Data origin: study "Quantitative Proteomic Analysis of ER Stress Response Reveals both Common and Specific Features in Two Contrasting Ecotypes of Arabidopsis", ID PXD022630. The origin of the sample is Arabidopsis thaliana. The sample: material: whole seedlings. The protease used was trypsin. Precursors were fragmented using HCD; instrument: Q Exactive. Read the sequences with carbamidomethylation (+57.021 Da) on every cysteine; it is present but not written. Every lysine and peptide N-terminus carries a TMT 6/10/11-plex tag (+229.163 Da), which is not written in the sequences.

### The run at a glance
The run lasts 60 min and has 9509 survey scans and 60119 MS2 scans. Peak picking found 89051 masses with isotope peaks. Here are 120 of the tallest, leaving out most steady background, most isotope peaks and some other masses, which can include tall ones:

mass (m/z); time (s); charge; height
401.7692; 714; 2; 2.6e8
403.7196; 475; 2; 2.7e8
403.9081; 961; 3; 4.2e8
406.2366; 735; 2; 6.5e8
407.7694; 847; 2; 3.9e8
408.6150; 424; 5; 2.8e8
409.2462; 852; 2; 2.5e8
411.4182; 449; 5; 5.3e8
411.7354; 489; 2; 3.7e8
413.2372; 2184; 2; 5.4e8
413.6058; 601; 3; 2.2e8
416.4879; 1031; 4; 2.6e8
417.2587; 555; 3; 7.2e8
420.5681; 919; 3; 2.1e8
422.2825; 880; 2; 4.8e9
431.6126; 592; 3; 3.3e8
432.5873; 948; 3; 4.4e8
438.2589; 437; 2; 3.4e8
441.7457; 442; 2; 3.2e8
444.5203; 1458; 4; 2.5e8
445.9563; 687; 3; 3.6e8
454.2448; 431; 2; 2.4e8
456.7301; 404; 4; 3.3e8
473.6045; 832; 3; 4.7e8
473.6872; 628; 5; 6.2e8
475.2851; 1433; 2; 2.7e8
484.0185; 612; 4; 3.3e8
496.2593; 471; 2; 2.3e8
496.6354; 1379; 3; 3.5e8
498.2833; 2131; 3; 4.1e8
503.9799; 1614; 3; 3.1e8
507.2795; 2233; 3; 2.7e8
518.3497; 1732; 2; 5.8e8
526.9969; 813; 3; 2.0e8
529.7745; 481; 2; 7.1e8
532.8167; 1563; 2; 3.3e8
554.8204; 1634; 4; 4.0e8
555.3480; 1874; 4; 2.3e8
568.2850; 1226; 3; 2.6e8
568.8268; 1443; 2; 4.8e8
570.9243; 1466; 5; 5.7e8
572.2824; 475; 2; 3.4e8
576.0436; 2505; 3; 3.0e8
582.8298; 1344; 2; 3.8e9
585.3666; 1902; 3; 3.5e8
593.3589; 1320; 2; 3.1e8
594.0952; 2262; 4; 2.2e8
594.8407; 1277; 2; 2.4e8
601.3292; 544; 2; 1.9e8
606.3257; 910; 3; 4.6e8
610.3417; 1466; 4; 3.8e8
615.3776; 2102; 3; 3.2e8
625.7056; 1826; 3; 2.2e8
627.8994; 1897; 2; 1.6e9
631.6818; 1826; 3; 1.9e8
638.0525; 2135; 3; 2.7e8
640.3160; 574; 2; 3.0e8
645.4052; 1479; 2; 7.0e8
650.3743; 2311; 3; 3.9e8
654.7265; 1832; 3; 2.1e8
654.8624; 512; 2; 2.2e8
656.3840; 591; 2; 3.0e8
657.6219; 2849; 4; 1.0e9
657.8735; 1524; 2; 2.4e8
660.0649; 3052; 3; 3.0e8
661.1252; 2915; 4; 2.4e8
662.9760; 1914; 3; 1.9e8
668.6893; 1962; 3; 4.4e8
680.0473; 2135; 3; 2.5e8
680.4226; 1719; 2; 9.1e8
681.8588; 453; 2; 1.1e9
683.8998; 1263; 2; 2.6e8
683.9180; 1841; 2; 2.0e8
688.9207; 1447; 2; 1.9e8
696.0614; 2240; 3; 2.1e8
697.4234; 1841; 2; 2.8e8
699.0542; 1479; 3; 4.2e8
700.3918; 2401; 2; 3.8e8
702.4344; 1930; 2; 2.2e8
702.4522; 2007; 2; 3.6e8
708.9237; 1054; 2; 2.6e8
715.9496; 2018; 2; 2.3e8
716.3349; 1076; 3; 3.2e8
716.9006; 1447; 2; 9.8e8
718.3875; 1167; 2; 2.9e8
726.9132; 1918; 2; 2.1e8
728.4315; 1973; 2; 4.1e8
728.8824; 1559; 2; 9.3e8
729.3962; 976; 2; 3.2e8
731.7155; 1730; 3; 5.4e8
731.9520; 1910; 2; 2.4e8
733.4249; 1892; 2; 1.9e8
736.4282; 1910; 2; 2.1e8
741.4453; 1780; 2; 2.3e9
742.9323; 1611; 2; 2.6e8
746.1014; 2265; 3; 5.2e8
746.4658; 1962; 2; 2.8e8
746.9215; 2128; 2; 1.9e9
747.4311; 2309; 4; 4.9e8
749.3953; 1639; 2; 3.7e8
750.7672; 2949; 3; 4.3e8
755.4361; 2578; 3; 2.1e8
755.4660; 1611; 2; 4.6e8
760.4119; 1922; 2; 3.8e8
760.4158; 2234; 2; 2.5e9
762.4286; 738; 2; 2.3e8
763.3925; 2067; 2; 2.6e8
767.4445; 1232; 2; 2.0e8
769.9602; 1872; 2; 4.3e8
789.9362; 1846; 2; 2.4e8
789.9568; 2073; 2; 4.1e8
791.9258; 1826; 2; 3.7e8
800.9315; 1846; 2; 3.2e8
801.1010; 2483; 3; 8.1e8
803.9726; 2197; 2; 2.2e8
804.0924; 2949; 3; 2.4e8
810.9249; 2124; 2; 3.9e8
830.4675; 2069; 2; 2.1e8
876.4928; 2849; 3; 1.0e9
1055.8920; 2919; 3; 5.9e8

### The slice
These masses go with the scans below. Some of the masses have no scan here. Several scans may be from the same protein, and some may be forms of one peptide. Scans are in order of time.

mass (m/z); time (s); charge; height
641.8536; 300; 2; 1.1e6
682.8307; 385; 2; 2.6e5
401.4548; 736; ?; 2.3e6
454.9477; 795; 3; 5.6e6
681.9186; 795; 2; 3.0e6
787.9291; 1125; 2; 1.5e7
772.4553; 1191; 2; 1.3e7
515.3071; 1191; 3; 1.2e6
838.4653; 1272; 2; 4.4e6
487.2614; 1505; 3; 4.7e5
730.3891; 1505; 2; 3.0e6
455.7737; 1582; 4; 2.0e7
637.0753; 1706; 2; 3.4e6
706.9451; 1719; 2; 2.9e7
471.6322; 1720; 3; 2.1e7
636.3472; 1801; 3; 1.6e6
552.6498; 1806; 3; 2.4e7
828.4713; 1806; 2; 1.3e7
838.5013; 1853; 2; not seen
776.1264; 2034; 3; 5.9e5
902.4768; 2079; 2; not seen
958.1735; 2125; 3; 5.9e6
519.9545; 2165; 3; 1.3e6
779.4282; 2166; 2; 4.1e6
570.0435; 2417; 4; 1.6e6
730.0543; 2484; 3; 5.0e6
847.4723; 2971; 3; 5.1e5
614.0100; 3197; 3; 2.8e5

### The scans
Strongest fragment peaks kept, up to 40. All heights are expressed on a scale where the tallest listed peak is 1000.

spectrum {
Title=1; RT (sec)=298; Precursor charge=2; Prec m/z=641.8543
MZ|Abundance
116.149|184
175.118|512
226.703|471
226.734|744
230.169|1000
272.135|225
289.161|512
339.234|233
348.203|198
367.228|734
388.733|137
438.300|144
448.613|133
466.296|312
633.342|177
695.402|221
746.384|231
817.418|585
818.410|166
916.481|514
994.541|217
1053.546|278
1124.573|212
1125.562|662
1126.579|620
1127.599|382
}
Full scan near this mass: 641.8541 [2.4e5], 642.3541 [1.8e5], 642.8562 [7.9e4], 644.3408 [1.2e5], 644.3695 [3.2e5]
Ranking:
  HVAGTVAENR [99%]
Marked peaks:
mz,ion
175.12,y1
230.17,tag ion
272.14,y2-NH3
289.16,y2
339.23,a1
348.20,b5(2+)
367.23,b1
388.73,b6-H2O(2+)
438.30,a2
466.30,b2
633.34,p-NH3(2+)
695.40,b5
746.38,y7
817.42,y8
818.41,y8 13C
916.48,y9
994.54,b8

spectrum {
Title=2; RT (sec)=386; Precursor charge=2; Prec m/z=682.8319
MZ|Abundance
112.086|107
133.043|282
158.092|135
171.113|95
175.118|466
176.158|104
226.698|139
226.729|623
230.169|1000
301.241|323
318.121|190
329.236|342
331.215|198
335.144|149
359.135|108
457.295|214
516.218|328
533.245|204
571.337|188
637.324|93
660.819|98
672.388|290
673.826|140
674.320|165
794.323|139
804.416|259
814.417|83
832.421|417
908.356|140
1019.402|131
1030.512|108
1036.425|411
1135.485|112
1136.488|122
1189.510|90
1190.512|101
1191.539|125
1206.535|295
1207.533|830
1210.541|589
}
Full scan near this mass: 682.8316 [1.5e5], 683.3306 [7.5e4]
Ranking:
  VQNTCPTCR [99%]
Marked peaks:
mz,ion
112.09,imm. R-NH3
133.04,imm. C(cam)
158.09,y1-NH3
175.12,y1
230.17,tag ion
301.24,a1
318.12,y2-NH3
329.24,b1
335.14,y2
359.14,internal TCP
457.30,b2
516.22,y4-NH3
533.25,y4
571.34,b3
672.39,b4
673.83,p-H2O(2+)
674.32,p-NH3(2+)
794.32,y6
804.42,a5
832.42,b5
908.36,y7
1019.40,y8-NH3
1030.51,b7
1036.43,y8

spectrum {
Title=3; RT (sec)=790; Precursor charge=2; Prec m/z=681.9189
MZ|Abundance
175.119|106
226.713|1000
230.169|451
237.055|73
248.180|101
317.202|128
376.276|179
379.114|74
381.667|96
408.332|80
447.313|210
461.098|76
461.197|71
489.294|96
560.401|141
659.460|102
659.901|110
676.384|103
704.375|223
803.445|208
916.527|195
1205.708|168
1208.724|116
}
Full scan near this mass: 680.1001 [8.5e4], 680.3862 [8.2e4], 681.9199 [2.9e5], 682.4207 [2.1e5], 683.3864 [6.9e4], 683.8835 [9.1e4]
Ranking:
  STASQVIAK [99%]
Marked peaks:
mz,ion
230.17,tag ion
317.20,b1
376.28,y1
447.31,y2
489.29,b3
560.40,y3
659.46,y4
676.38,a5
704.38,b5
803.45,b6
916.53,b7

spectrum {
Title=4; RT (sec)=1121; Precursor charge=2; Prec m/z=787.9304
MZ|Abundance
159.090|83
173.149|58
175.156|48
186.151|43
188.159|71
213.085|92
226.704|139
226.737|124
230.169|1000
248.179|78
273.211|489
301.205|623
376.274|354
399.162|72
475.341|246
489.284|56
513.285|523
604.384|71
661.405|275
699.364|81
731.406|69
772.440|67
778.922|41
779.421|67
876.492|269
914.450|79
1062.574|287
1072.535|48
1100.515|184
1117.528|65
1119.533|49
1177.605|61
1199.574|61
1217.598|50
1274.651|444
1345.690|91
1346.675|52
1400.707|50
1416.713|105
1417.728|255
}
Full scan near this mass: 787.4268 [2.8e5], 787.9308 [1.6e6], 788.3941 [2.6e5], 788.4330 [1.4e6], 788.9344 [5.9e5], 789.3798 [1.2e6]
Ranking:
  APDWSQGEVK [99%]
Marked peaks:
mz,ion
159.09,imm. W
213.09,internal PD
230.17,tag ion
273.21,a1
301.21,b1
376.27,y1
399.16,internal PDW
475.34,y2
513.29,b3
604.38,y3
661.41,y4
699.36,b4
772.44,y5-NH3
778.92,p-H2O(2+)
779.42,p-NH3(2+)
876.49,y6
914.45,b6
1062.57,y7
1072.54,a8
1100.52,b8
1177.61,y8
1199.57,b9
1274.65,y9

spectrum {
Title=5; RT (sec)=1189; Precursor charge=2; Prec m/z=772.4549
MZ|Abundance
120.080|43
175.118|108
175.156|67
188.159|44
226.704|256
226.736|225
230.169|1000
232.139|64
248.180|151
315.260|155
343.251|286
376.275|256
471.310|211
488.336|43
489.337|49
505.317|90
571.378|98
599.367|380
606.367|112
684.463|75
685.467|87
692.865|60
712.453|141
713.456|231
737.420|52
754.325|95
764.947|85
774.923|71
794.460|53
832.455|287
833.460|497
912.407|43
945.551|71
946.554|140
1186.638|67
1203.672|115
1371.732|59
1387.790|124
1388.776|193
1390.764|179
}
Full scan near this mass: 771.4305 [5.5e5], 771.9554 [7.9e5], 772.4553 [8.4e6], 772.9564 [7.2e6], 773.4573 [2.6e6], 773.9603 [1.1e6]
Ranking:
  LQQLPETEK [99%]
Marked peaks:
mz,ion
230.17,tag ion
315.26,a1
343.25,b1
376.28,y1
471.31,b2
505.32,y2
571.38,a3
599.37,b3
606.37,y3
684.46,a4
712.45,b4
832.46,y5
945.55,y6

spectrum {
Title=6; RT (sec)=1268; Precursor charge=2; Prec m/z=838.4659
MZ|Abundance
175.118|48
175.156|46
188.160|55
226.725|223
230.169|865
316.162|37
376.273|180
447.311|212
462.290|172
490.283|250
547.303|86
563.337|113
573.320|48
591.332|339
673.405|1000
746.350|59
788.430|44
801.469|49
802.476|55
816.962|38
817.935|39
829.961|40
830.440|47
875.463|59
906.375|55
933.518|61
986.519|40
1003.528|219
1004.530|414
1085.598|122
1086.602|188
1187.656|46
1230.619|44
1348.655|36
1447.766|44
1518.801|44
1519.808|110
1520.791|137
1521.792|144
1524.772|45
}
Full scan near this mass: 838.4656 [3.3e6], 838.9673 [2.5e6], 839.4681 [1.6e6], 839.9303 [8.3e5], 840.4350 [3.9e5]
Ranking:
  PYTPISDPEAK [99%]
Marked peaks:
mz,ion
230.17,tag ion
376.27,y1
447.31,y2
462.29,a2
490.28,b2
563.34,a3
573.32,b3-H2O
591.33,b3
673.41,y4
788.43,y5
801.47,b5
875.46,y6
1003.53,b7
1085.60,y8

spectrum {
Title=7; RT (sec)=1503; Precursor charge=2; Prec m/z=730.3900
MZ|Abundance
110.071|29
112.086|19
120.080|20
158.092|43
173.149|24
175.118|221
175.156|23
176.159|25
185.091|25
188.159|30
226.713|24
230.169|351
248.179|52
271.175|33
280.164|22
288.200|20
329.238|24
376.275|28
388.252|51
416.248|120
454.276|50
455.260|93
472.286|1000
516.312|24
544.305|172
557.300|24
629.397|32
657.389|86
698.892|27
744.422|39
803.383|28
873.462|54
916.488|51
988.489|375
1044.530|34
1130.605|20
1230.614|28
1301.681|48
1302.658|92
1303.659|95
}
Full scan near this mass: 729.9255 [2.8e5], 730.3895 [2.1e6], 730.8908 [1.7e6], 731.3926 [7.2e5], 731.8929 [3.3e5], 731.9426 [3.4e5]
Ranking:
  WQISEDPSLR [99%]
Marked peaks:
mz,ion
112.09,imm. R-NH3
158.09,y1-NH3
175.12,y1
185.09,internal PS
230.17,tag ion
271.18,y2-NH3
288.20,y2
388.25,a1
416.25,b1
454.28,y4-H2O
455.26,y4-NH3
472.29,y4
516.31,a2
544.31,b2
629.40,a3
657.39,b3
744.42,b4
803.38,y7
873.46,b5
988.49,b6
1044.53,y9

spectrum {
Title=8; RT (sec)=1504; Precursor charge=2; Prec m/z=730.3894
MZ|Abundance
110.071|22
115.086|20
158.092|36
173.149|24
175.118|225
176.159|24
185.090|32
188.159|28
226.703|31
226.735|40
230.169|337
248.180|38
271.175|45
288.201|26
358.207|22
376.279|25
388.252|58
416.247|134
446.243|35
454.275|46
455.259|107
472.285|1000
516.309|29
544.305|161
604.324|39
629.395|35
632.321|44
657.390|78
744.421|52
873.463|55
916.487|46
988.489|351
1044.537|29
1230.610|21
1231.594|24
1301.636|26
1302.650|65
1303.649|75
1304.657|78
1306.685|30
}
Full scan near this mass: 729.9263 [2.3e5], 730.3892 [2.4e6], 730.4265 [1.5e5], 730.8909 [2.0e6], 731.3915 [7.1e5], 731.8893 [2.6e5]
The same precursor as scan 7 and at about the same time. Recurring here: that scan's b2, b3, b4, b5, b6, y1, y2 and y4.
Ranking:
  WQISEDPSLR [99%]
Marked peaks:
mz,ion
158.09,y1-NH3
175.12,y1
185.09,internal PS
230.17,tag ion
271.18,y2-NH3
288.20,y2
358.21,y3-NH3
388.25,a1
416.25,b1
454.28,y4-H2O
455.26,y4-NH3
472.29,y4
516.31,a2
544.31,b2
629.40,a3
657.39,b3
744.42,b4
873.46,b5
988.49,b6

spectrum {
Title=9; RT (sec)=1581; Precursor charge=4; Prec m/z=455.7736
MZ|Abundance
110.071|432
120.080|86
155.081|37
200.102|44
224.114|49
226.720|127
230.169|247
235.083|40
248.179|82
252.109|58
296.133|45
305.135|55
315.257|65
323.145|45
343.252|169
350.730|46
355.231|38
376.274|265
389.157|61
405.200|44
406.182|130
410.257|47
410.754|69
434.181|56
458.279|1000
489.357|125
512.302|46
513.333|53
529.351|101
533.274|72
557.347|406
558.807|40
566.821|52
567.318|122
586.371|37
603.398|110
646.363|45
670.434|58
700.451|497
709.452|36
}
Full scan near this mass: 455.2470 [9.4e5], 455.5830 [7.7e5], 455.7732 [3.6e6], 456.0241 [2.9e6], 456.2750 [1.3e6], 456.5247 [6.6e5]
Ranking:
  LDVLQANHPNLK [99%]
Marked peaks:
mz,ion
110.07,imm. H
200.10,internal QA
224.11,internal NH-CO
230.17,tag ion
252.11,internal NH
315.26,a1
323.15,internal ANH
343.25,b1
350.73,y4(2+)
376.27,y1
458.28,b2
489.36,y2
529.35,a3
557.35,b3
567.32,y8-NH3(2+)
586.37,y3-NH3
603.40,y3
670.43,b4
700.45,y4

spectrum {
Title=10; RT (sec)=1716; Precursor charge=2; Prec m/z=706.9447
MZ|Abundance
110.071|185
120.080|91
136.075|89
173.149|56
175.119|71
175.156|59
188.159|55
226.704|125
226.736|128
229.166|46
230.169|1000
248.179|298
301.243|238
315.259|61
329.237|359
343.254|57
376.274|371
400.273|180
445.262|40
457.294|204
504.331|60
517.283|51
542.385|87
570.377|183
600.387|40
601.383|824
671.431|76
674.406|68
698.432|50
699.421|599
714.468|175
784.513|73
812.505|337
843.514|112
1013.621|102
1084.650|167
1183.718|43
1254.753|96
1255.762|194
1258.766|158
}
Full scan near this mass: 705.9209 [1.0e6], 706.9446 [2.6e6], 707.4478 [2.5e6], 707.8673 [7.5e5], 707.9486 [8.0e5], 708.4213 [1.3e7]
Ranking:
  VAGIELPQK [99%]
Marked peaks:
mz,ion
230.17,tag ion
301.24,a1
329.24,b1
376.27,y1
400.27,b2
457.29,b3
504.33,y2
542.39,a4
570.38,b4
601.38,y3
671.43,a5
698.43,p-NH3(2+)
699.42,b5
714.47,y4
784.51,a6
812.51,b6
843.51,y5
1013.62,y7
1084.65,y8

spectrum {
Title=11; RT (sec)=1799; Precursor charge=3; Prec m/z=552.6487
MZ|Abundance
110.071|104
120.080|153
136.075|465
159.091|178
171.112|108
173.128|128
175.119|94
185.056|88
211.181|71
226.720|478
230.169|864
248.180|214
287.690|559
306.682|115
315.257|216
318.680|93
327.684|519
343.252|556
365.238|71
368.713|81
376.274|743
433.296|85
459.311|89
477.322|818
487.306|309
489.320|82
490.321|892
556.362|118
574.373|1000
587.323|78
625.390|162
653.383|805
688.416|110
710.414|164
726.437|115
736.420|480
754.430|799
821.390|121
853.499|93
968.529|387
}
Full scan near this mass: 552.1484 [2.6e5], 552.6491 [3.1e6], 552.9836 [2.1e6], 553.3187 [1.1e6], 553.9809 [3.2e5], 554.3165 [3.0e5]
Ranking:
  IFYTVDNPTK [99%]
Marked peaks:
mz,ion
120.08,imm. F
136.08,imm. Y
230.17,tag ion
287.69,y3(2+)
315.26,a1
343.25,b1
376.27,y1
459.31,y2-H2O
477.32,y2
490.32,b2
556.36,y3-H2O
574.37,y3
625.39,a3
653.38,b3
688.42,y4
726.44,a4
736.42,b4-H2O
754.43,b4
853.50,b5
968.53,b6

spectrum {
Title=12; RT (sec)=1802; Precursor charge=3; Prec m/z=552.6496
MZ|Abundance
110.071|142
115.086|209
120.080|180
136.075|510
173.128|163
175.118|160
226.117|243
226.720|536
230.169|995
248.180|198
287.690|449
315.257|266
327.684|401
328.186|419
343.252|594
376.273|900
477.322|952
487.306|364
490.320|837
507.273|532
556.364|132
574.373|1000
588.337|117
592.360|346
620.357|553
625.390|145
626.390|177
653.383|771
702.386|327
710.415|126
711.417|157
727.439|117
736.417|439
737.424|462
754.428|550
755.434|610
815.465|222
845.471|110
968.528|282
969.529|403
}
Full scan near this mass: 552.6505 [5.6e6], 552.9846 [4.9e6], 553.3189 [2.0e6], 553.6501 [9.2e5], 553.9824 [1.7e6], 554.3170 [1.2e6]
The same precursor as scan 11 and at about the same time. Recurring here: scan 11's b2, b3, b4, b6, y1, y2, y3 and y3(2+).
Ranking:
  IFYTVDNPTK [99%]
Marked peaks:
mz,ion
120.08,imm. F
136.08,imm. Y
230.17,tag ion
287.69,y3(2+)
315.26,a1
343.25,b1
376.27,y1
477.32,y2
490.32,b2
556.36,y3-H2O
574.37,y3
625.39,a3
653.38,b3
736.42,b4-H2O
754.43,b4
968.53,b6

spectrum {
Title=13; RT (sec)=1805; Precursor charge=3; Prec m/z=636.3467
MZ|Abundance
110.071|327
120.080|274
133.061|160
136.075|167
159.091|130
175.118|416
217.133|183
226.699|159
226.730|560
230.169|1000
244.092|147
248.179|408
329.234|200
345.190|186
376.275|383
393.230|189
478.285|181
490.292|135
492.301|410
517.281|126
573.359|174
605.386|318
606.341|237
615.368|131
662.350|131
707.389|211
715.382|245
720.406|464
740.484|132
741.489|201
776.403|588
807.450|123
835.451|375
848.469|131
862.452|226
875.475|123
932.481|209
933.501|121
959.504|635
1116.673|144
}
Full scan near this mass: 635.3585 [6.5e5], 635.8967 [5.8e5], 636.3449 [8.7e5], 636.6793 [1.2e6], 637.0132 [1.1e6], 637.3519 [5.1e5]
Ranking:
  TFQTQIPFGVQQQR [99%]
Marked peaks:
mz,ion
120.08,imm. F
175.12,y1
230.17,tag ion
478.29,b2
606.34,b3
707.39,b4
715.38,y6
807.45,a5
835.45,b5
862.45,y7
959.50,y8
Probable second peptide in the scan: YVLDQQGVGGSMIGVR, 3+, precursor 636.68. Ions: b2 492.30, b3 605.39, b4 720.41, y8 776.40, b5 848.47, y9 875.48

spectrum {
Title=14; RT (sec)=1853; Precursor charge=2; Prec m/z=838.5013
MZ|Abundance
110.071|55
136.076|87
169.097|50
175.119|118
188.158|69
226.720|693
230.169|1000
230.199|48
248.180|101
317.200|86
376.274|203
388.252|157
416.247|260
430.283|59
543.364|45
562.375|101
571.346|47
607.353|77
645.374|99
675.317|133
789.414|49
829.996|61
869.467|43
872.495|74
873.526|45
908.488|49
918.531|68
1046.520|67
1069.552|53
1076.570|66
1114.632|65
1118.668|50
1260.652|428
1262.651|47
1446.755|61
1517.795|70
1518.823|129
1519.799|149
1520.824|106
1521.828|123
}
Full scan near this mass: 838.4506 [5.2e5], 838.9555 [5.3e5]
Ranking:
  SLQSLNLESVK [99%]
Marked peaks:
mz,ion
230.17,tag ion
317.20,b1
376.27,y1
430.28,b2
562.38,y3
645.37,b4
830.00,p-NH3(2+)
872.50,b6
918.53,y6
1114.63,b8
1118.67,y8

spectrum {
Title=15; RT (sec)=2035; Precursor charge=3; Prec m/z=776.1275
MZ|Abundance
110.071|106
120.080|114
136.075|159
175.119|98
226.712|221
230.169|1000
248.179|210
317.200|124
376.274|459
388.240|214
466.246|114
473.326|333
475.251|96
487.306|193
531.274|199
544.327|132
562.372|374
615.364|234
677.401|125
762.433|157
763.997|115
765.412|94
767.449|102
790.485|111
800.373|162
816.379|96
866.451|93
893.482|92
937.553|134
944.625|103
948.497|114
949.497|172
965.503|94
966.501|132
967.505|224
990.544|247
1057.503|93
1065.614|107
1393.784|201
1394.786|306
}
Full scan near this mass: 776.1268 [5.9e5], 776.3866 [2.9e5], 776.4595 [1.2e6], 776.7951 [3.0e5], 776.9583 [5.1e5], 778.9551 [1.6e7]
Ranking:
  WDGPN(+0.98)GTVLLVNKPK [90%]
Marked peaks:
mz,ion
230.17,tag ion
376.27,y1
473.33,y2
531.27,b2
764.00,y10(2+)
800.37,b5
944.63,y4
1057.50,b8

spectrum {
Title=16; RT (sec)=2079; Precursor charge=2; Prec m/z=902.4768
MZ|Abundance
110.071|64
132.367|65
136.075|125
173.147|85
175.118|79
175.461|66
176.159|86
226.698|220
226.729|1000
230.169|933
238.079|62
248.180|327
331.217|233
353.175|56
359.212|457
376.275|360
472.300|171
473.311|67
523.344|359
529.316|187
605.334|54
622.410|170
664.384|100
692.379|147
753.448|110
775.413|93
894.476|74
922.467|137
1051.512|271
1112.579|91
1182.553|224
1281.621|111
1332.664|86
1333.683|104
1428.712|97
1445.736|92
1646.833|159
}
Ranking:
  ELGYTEEMVFK [99%]
Marked peaks:
mz,ion
136.08,imm. Y
230.17,tag ion
331.22,a1
359.21,b1
376.28,y1
472.30,b2
473.31,b2 13C
523.34,y2
529.32,b3
622.41,y3
664.38,a4
692.38,b4
753.45,y4
775.41,b5-H2O
894.48,a6
922.47,b6
1051.51,b7
1112.58,y7
1182.55,b8
1281.62,b9
1332.66,y9
1333.68,y9 13C
1445.74,y10

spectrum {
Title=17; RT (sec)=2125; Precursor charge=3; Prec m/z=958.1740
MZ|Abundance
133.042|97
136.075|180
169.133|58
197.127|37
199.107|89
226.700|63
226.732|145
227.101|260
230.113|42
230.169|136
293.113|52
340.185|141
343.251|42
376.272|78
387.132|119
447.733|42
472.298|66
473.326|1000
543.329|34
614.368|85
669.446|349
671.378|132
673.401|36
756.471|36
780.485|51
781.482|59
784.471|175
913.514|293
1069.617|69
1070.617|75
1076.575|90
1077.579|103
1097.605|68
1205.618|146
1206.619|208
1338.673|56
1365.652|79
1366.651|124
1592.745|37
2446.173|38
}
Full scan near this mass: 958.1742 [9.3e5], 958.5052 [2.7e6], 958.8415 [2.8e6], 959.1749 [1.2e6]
Ranking:
  IEAAGIEYECPELVGNTQPVPK [99%]
Marked peaks:
mz,ion
133.04,imm. C(cam)
136.08,imm. Y
169.13,internal PV-CO
197.13,internal PV
199.11,internal PE-CO
227.10,internal PE
230.11,internal TQ
230.17,tag ion
293.11,internal EY
340.19,internal PEL
343.25,b1
376.27,y1
387.13,internal ECP
472.30,b2
473.33,y2
543.33,b3
614.37,b4
669.45,y4
756.47,a6
780.49,y5-NH3
784.47,b6
913.51,b7
1069.62,y8
1070.62,y8 13C
1076.58,b8
1077.58,b8 13C
1205.62,b9
1206.62,b9 13C
1365.65,b10
1366.65,b10 13C

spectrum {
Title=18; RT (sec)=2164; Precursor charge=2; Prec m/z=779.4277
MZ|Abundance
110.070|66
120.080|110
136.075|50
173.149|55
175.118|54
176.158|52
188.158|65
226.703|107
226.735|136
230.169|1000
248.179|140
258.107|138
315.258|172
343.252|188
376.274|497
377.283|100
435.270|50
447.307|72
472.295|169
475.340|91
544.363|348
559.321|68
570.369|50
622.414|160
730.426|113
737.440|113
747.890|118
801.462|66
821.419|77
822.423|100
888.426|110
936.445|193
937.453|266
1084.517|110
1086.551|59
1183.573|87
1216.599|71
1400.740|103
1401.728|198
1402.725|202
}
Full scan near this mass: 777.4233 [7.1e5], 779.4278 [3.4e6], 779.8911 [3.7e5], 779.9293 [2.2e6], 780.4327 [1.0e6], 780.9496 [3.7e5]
Ranking:
  IESFDDFVK [99%]
Marked peaks:
mz,ion
120.08,imm. F
230.17,tag ion
315.26,a1
343.25,b1
376.27,y1
377.28,y1 13C
472.30,b2
475.34,y2
559.32,b3
622.41,y3
737.44,y4
821.42,b5
936.45,b6
1086.55,y7

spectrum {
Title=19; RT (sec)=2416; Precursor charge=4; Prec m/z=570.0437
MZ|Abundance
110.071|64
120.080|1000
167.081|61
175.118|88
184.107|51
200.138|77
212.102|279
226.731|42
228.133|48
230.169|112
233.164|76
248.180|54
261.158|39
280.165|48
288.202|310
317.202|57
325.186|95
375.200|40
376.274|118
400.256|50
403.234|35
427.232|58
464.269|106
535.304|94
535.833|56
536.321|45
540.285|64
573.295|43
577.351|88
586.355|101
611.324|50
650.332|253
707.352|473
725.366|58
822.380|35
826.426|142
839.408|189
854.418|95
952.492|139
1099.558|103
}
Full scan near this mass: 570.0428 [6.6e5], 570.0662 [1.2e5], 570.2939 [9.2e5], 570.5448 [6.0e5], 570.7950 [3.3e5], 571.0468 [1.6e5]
Ranking:
  SFADGFPNLFINNAHDIR [99%]
Marked peaks:
mz,ion
110.07,imm. H
120.08,imm. F
175.12,y1
184.11,internal PN-CO
200.14,internal NL-CO
212.10,internal PN
228.13,internal NL
230.17,tag ion
233.16,internal LF-CO
261.16,internal LF
288.20,y2
317.20,b1
325.19,internal PNL
375.20,internal NLF
464.27,b2
535.30,b3
540.29,y4
611.32,y5
650.33,b4
707.35,b5
725.37,y6
822.38,y7-NH3
826.43,a6
839.41,y7
854.42,b6
952.49,y8
1099.56,y9

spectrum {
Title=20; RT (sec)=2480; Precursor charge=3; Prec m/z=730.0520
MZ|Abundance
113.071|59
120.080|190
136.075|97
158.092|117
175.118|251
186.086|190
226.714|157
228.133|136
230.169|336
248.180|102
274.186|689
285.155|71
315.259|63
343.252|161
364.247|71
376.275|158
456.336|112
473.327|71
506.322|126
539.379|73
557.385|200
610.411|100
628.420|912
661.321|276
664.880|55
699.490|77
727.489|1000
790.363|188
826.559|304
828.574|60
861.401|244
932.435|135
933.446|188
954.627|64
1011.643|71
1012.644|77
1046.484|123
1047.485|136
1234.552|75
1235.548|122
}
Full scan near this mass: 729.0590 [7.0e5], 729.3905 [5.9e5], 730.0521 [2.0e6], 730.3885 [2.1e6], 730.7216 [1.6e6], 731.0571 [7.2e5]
Ranking:
  ILTAVVQGMNAAEGNTDVR [99%]
Marked peaks:
mz,ion
158.09,y1-NH3
175.12,y1
186.09,internal QG
228.13,internal VQ
230.17,tag ion
274.19,y2
285.16,internal VQG
315.26,a1
343.25,b1
456.34,b2
539.38,b3-H2O
557.39,b3
610.41,b4-H2O
628.42,b4
661.32,y6
699.49,a5
727.49,b5
790.36,y7
826.56,b6
861.40,y8
932.44,y9
954.63,b7
1011.64,b8
1012.64,b8 13C
1046.48,y10
1047.49,y10 13C
1234.55,y12

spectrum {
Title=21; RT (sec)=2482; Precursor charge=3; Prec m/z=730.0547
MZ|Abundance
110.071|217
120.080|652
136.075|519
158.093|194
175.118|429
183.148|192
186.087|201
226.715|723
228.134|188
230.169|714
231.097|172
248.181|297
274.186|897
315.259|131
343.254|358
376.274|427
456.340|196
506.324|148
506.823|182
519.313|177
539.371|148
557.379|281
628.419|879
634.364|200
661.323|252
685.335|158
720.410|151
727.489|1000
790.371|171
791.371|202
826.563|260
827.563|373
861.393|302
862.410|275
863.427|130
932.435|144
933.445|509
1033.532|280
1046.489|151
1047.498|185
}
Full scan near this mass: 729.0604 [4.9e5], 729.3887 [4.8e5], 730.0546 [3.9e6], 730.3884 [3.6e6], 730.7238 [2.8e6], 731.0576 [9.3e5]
Same precursor as scan 20 and at about the same time. Shared peaks include scan 20's b6, y1, y2, y6, y7, y8, y9 and y10.
Ranking:
  ILTAVVQGMNAAEGNTDVR [99%]
Marked peaks:
mz,ion
158.09,y1-NH3
175.12,y1
186.09,internal QG
228.13,internal VQ
230.17,tag ion
274.19,y2
315.26,a1
343.25,b1
456.34,b2
539.37,b3-H2O
557.38,b3
628.42,b4
661.32,y6
727.49,b5
790.37,y7
826.56,b6
861.39,y8
862.41,y8 13C
863.43,y8 13C2
932.44,y9
1046.49,y10
1047.50,y10 13C

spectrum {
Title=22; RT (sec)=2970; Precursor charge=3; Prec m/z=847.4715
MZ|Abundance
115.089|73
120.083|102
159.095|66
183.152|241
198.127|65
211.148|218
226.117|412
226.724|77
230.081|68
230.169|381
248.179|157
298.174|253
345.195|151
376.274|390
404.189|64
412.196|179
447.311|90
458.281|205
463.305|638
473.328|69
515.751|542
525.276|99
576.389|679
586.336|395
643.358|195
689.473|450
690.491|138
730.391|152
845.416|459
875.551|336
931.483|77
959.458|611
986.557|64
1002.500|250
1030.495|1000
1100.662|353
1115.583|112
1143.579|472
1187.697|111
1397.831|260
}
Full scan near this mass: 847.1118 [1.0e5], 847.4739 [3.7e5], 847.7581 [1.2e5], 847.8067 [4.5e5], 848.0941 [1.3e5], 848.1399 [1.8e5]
Ranking:
  DIQGSDNAIPLSPQWLLSK [99%]
Marked peaks:
mz,ion
183.15,internal IP-CO
211.15,internal IP
226.12,internal PQ
230.17,tag ion
298.17,internal PLS
345.20,b1
376.27,y1
412.20,internal PQW
458.28,b2
463.31,y2
525.28,internal PQWL
576.39,y3
586.34,b3
643.36,b4
689.47,y4
730.39,b5
845.42,b6
875.55,y5
959.46,b7
1002.50,a8
1030.50,b8
1100.66,y7
1115.58,a9
1143.58,b9
1187.70,y8
1397.83,y10

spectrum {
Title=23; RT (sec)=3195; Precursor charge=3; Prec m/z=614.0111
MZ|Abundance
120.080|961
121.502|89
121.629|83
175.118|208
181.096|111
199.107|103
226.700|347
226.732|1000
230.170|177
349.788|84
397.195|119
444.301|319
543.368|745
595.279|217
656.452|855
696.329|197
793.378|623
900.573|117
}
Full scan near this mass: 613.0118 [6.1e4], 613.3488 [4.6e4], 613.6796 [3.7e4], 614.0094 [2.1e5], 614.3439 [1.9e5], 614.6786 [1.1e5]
Ranking:
  TLVLPFFPTGSFER [99%]
Marked peaks:
mz,ion
120.08,imm. F
175.12,y1
181.10,internal PT-H2O
199.11,internal PT
230.17,tag ion
397.20,y7(2+)
444.30,b2
543.37,b3
595.28,y5
656.45,b4
696.33,y6
793.38,y7
900.57,b6

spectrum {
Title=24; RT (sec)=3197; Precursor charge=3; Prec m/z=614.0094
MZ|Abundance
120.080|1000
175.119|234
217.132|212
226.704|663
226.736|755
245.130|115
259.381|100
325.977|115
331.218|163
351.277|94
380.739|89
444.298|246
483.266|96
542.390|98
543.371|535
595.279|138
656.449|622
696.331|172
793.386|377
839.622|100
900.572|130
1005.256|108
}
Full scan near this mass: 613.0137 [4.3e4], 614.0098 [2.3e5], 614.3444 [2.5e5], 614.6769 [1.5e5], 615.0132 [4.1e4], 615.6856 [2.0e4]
The same precursor as scan 23 and at about the same time. Shared peaks include that scan's b2, b3, b4, b6, y1, y5, y6 and y7.
Ranking:
  TLVLPFFPTGSFER [99%]
Marked peaks:
mz,ion
120.08,imm. F
175.12,y1
217.13,internal PF-CO
245.13,internal PF
331.22,b1
444.30,b2
543.37,b3
595.28,y5
656.45,b4
696.33,y6
793.39,y7
900.57,b6

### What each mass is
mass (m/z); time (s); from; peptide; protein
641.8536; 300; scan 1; HVAGTVAENR; EXA1
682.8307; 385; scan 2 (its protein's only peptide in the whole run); VQNTCPTCR; SINAT1 (or a close relative) (rests on one peptide)
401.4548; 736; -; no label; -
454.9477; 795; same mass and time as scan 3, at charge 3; STASQVIAK; KPNB1
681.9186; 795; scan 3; STASQVIAK; KPNB1
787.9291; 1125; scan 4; APDWSQGEVK; CBR2
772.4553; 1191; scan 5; LQQLPETEK; PRS4
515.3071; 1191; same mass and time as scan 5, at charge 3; LQQLPETEK; PRS4
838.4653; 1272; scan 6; PYTPISDPEAK; CBR2
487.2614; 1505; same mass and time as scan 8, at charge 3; WQISEDPSLR; EXA1
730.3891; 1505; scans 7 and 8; WQISEDPSLR; EXA1
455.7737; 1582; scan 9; LDVLQANHPNLK; CBR2
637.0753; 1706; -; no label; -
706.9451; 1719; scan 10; VAGIELPQK; KPNB1
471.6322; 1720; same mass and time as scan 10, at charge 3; VAGIELPQK; KPNB1
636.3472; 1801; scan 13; TFQTQIPFGVQQQR; EXA1
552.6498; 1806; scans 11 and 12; IFYTVDNPTK; CBR2
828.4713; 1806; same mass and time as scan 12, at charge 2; IFYTVDNPTK; CBR2
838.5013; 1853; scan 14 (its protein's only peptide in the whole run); SLQSLNLESVK; SPP (rests on one peptide)
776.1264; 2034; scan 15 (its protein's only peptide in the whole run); WDGPN(+0.98)GTVLLVNKPK; tRNA pseudouridine(55) synthase (Q9LY83) (rests on one peptide)
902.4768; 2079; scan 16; ELGYTEEMVFK; CBR2
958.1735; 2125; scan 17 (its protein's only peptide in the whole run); IEAAGIEYECPELVGNTQPVPK; AT5g04600/T32M21_200 (Q9LZ65) (rests on one peptide)
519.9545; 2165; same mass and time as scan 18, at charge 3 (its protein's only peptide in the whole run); IESFDDFVK; Tubulin--tyrosine ligase-like protein 12 SET-like domain-containing protein (A0A178WAJ1) (rests on one peptide)
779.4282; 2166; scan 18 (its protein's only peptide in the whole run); IESFDDFVK; Tubulin--tyrosine ligase-like protein 12 SET-like domain-containing protein (A0A178WAJ1) (rests on one peptide)
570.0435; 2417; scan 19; SFADGFPNLFINNAHDIR; PRS4
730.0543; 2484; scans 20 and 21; ILTAVVQGMNAAEGNTDVR; KPNB1
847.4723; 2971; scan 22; DIQGSDNAIPLSPQWLLSK; EXA1
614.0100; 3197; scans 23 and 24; TLVLPFFPTGSFER; PRS4

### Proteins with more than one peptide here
- Scans 1, 7, 8, 13 and 22: 4 peptides of Protein ESSENTIAL FOR POTEXVIRUS ACCUMULATION 1 (EXA1, Q9FMM3). These scans cover residues 28-46, 514-523, 654-663 and 791-804 of its 1714 residues.
- Scans 3, 10, 20 and 21: 3 peptides of Importin subunit beta-1 (KPNB1, Q9FJD4). These scans cover residues 110-127 and 175-193 of its 870 residues.
- Scans 4, 6, 9, 11, 12 and 16: 5 peptides of NADH-cytochrome b5 reductase-like protein (CBR2, P83291). These scans cover residues 134-144, 238-259, 303-312 and 317-327 of its 328 residues.
- Scans 5, 19, 23 and 24: 3 peptides of Ribose-phosphate pyrophosphokinase 4 (PRS4, Q680A5). These scans cover residues 59-76, 111-124 and 187-195 of its 337 residues.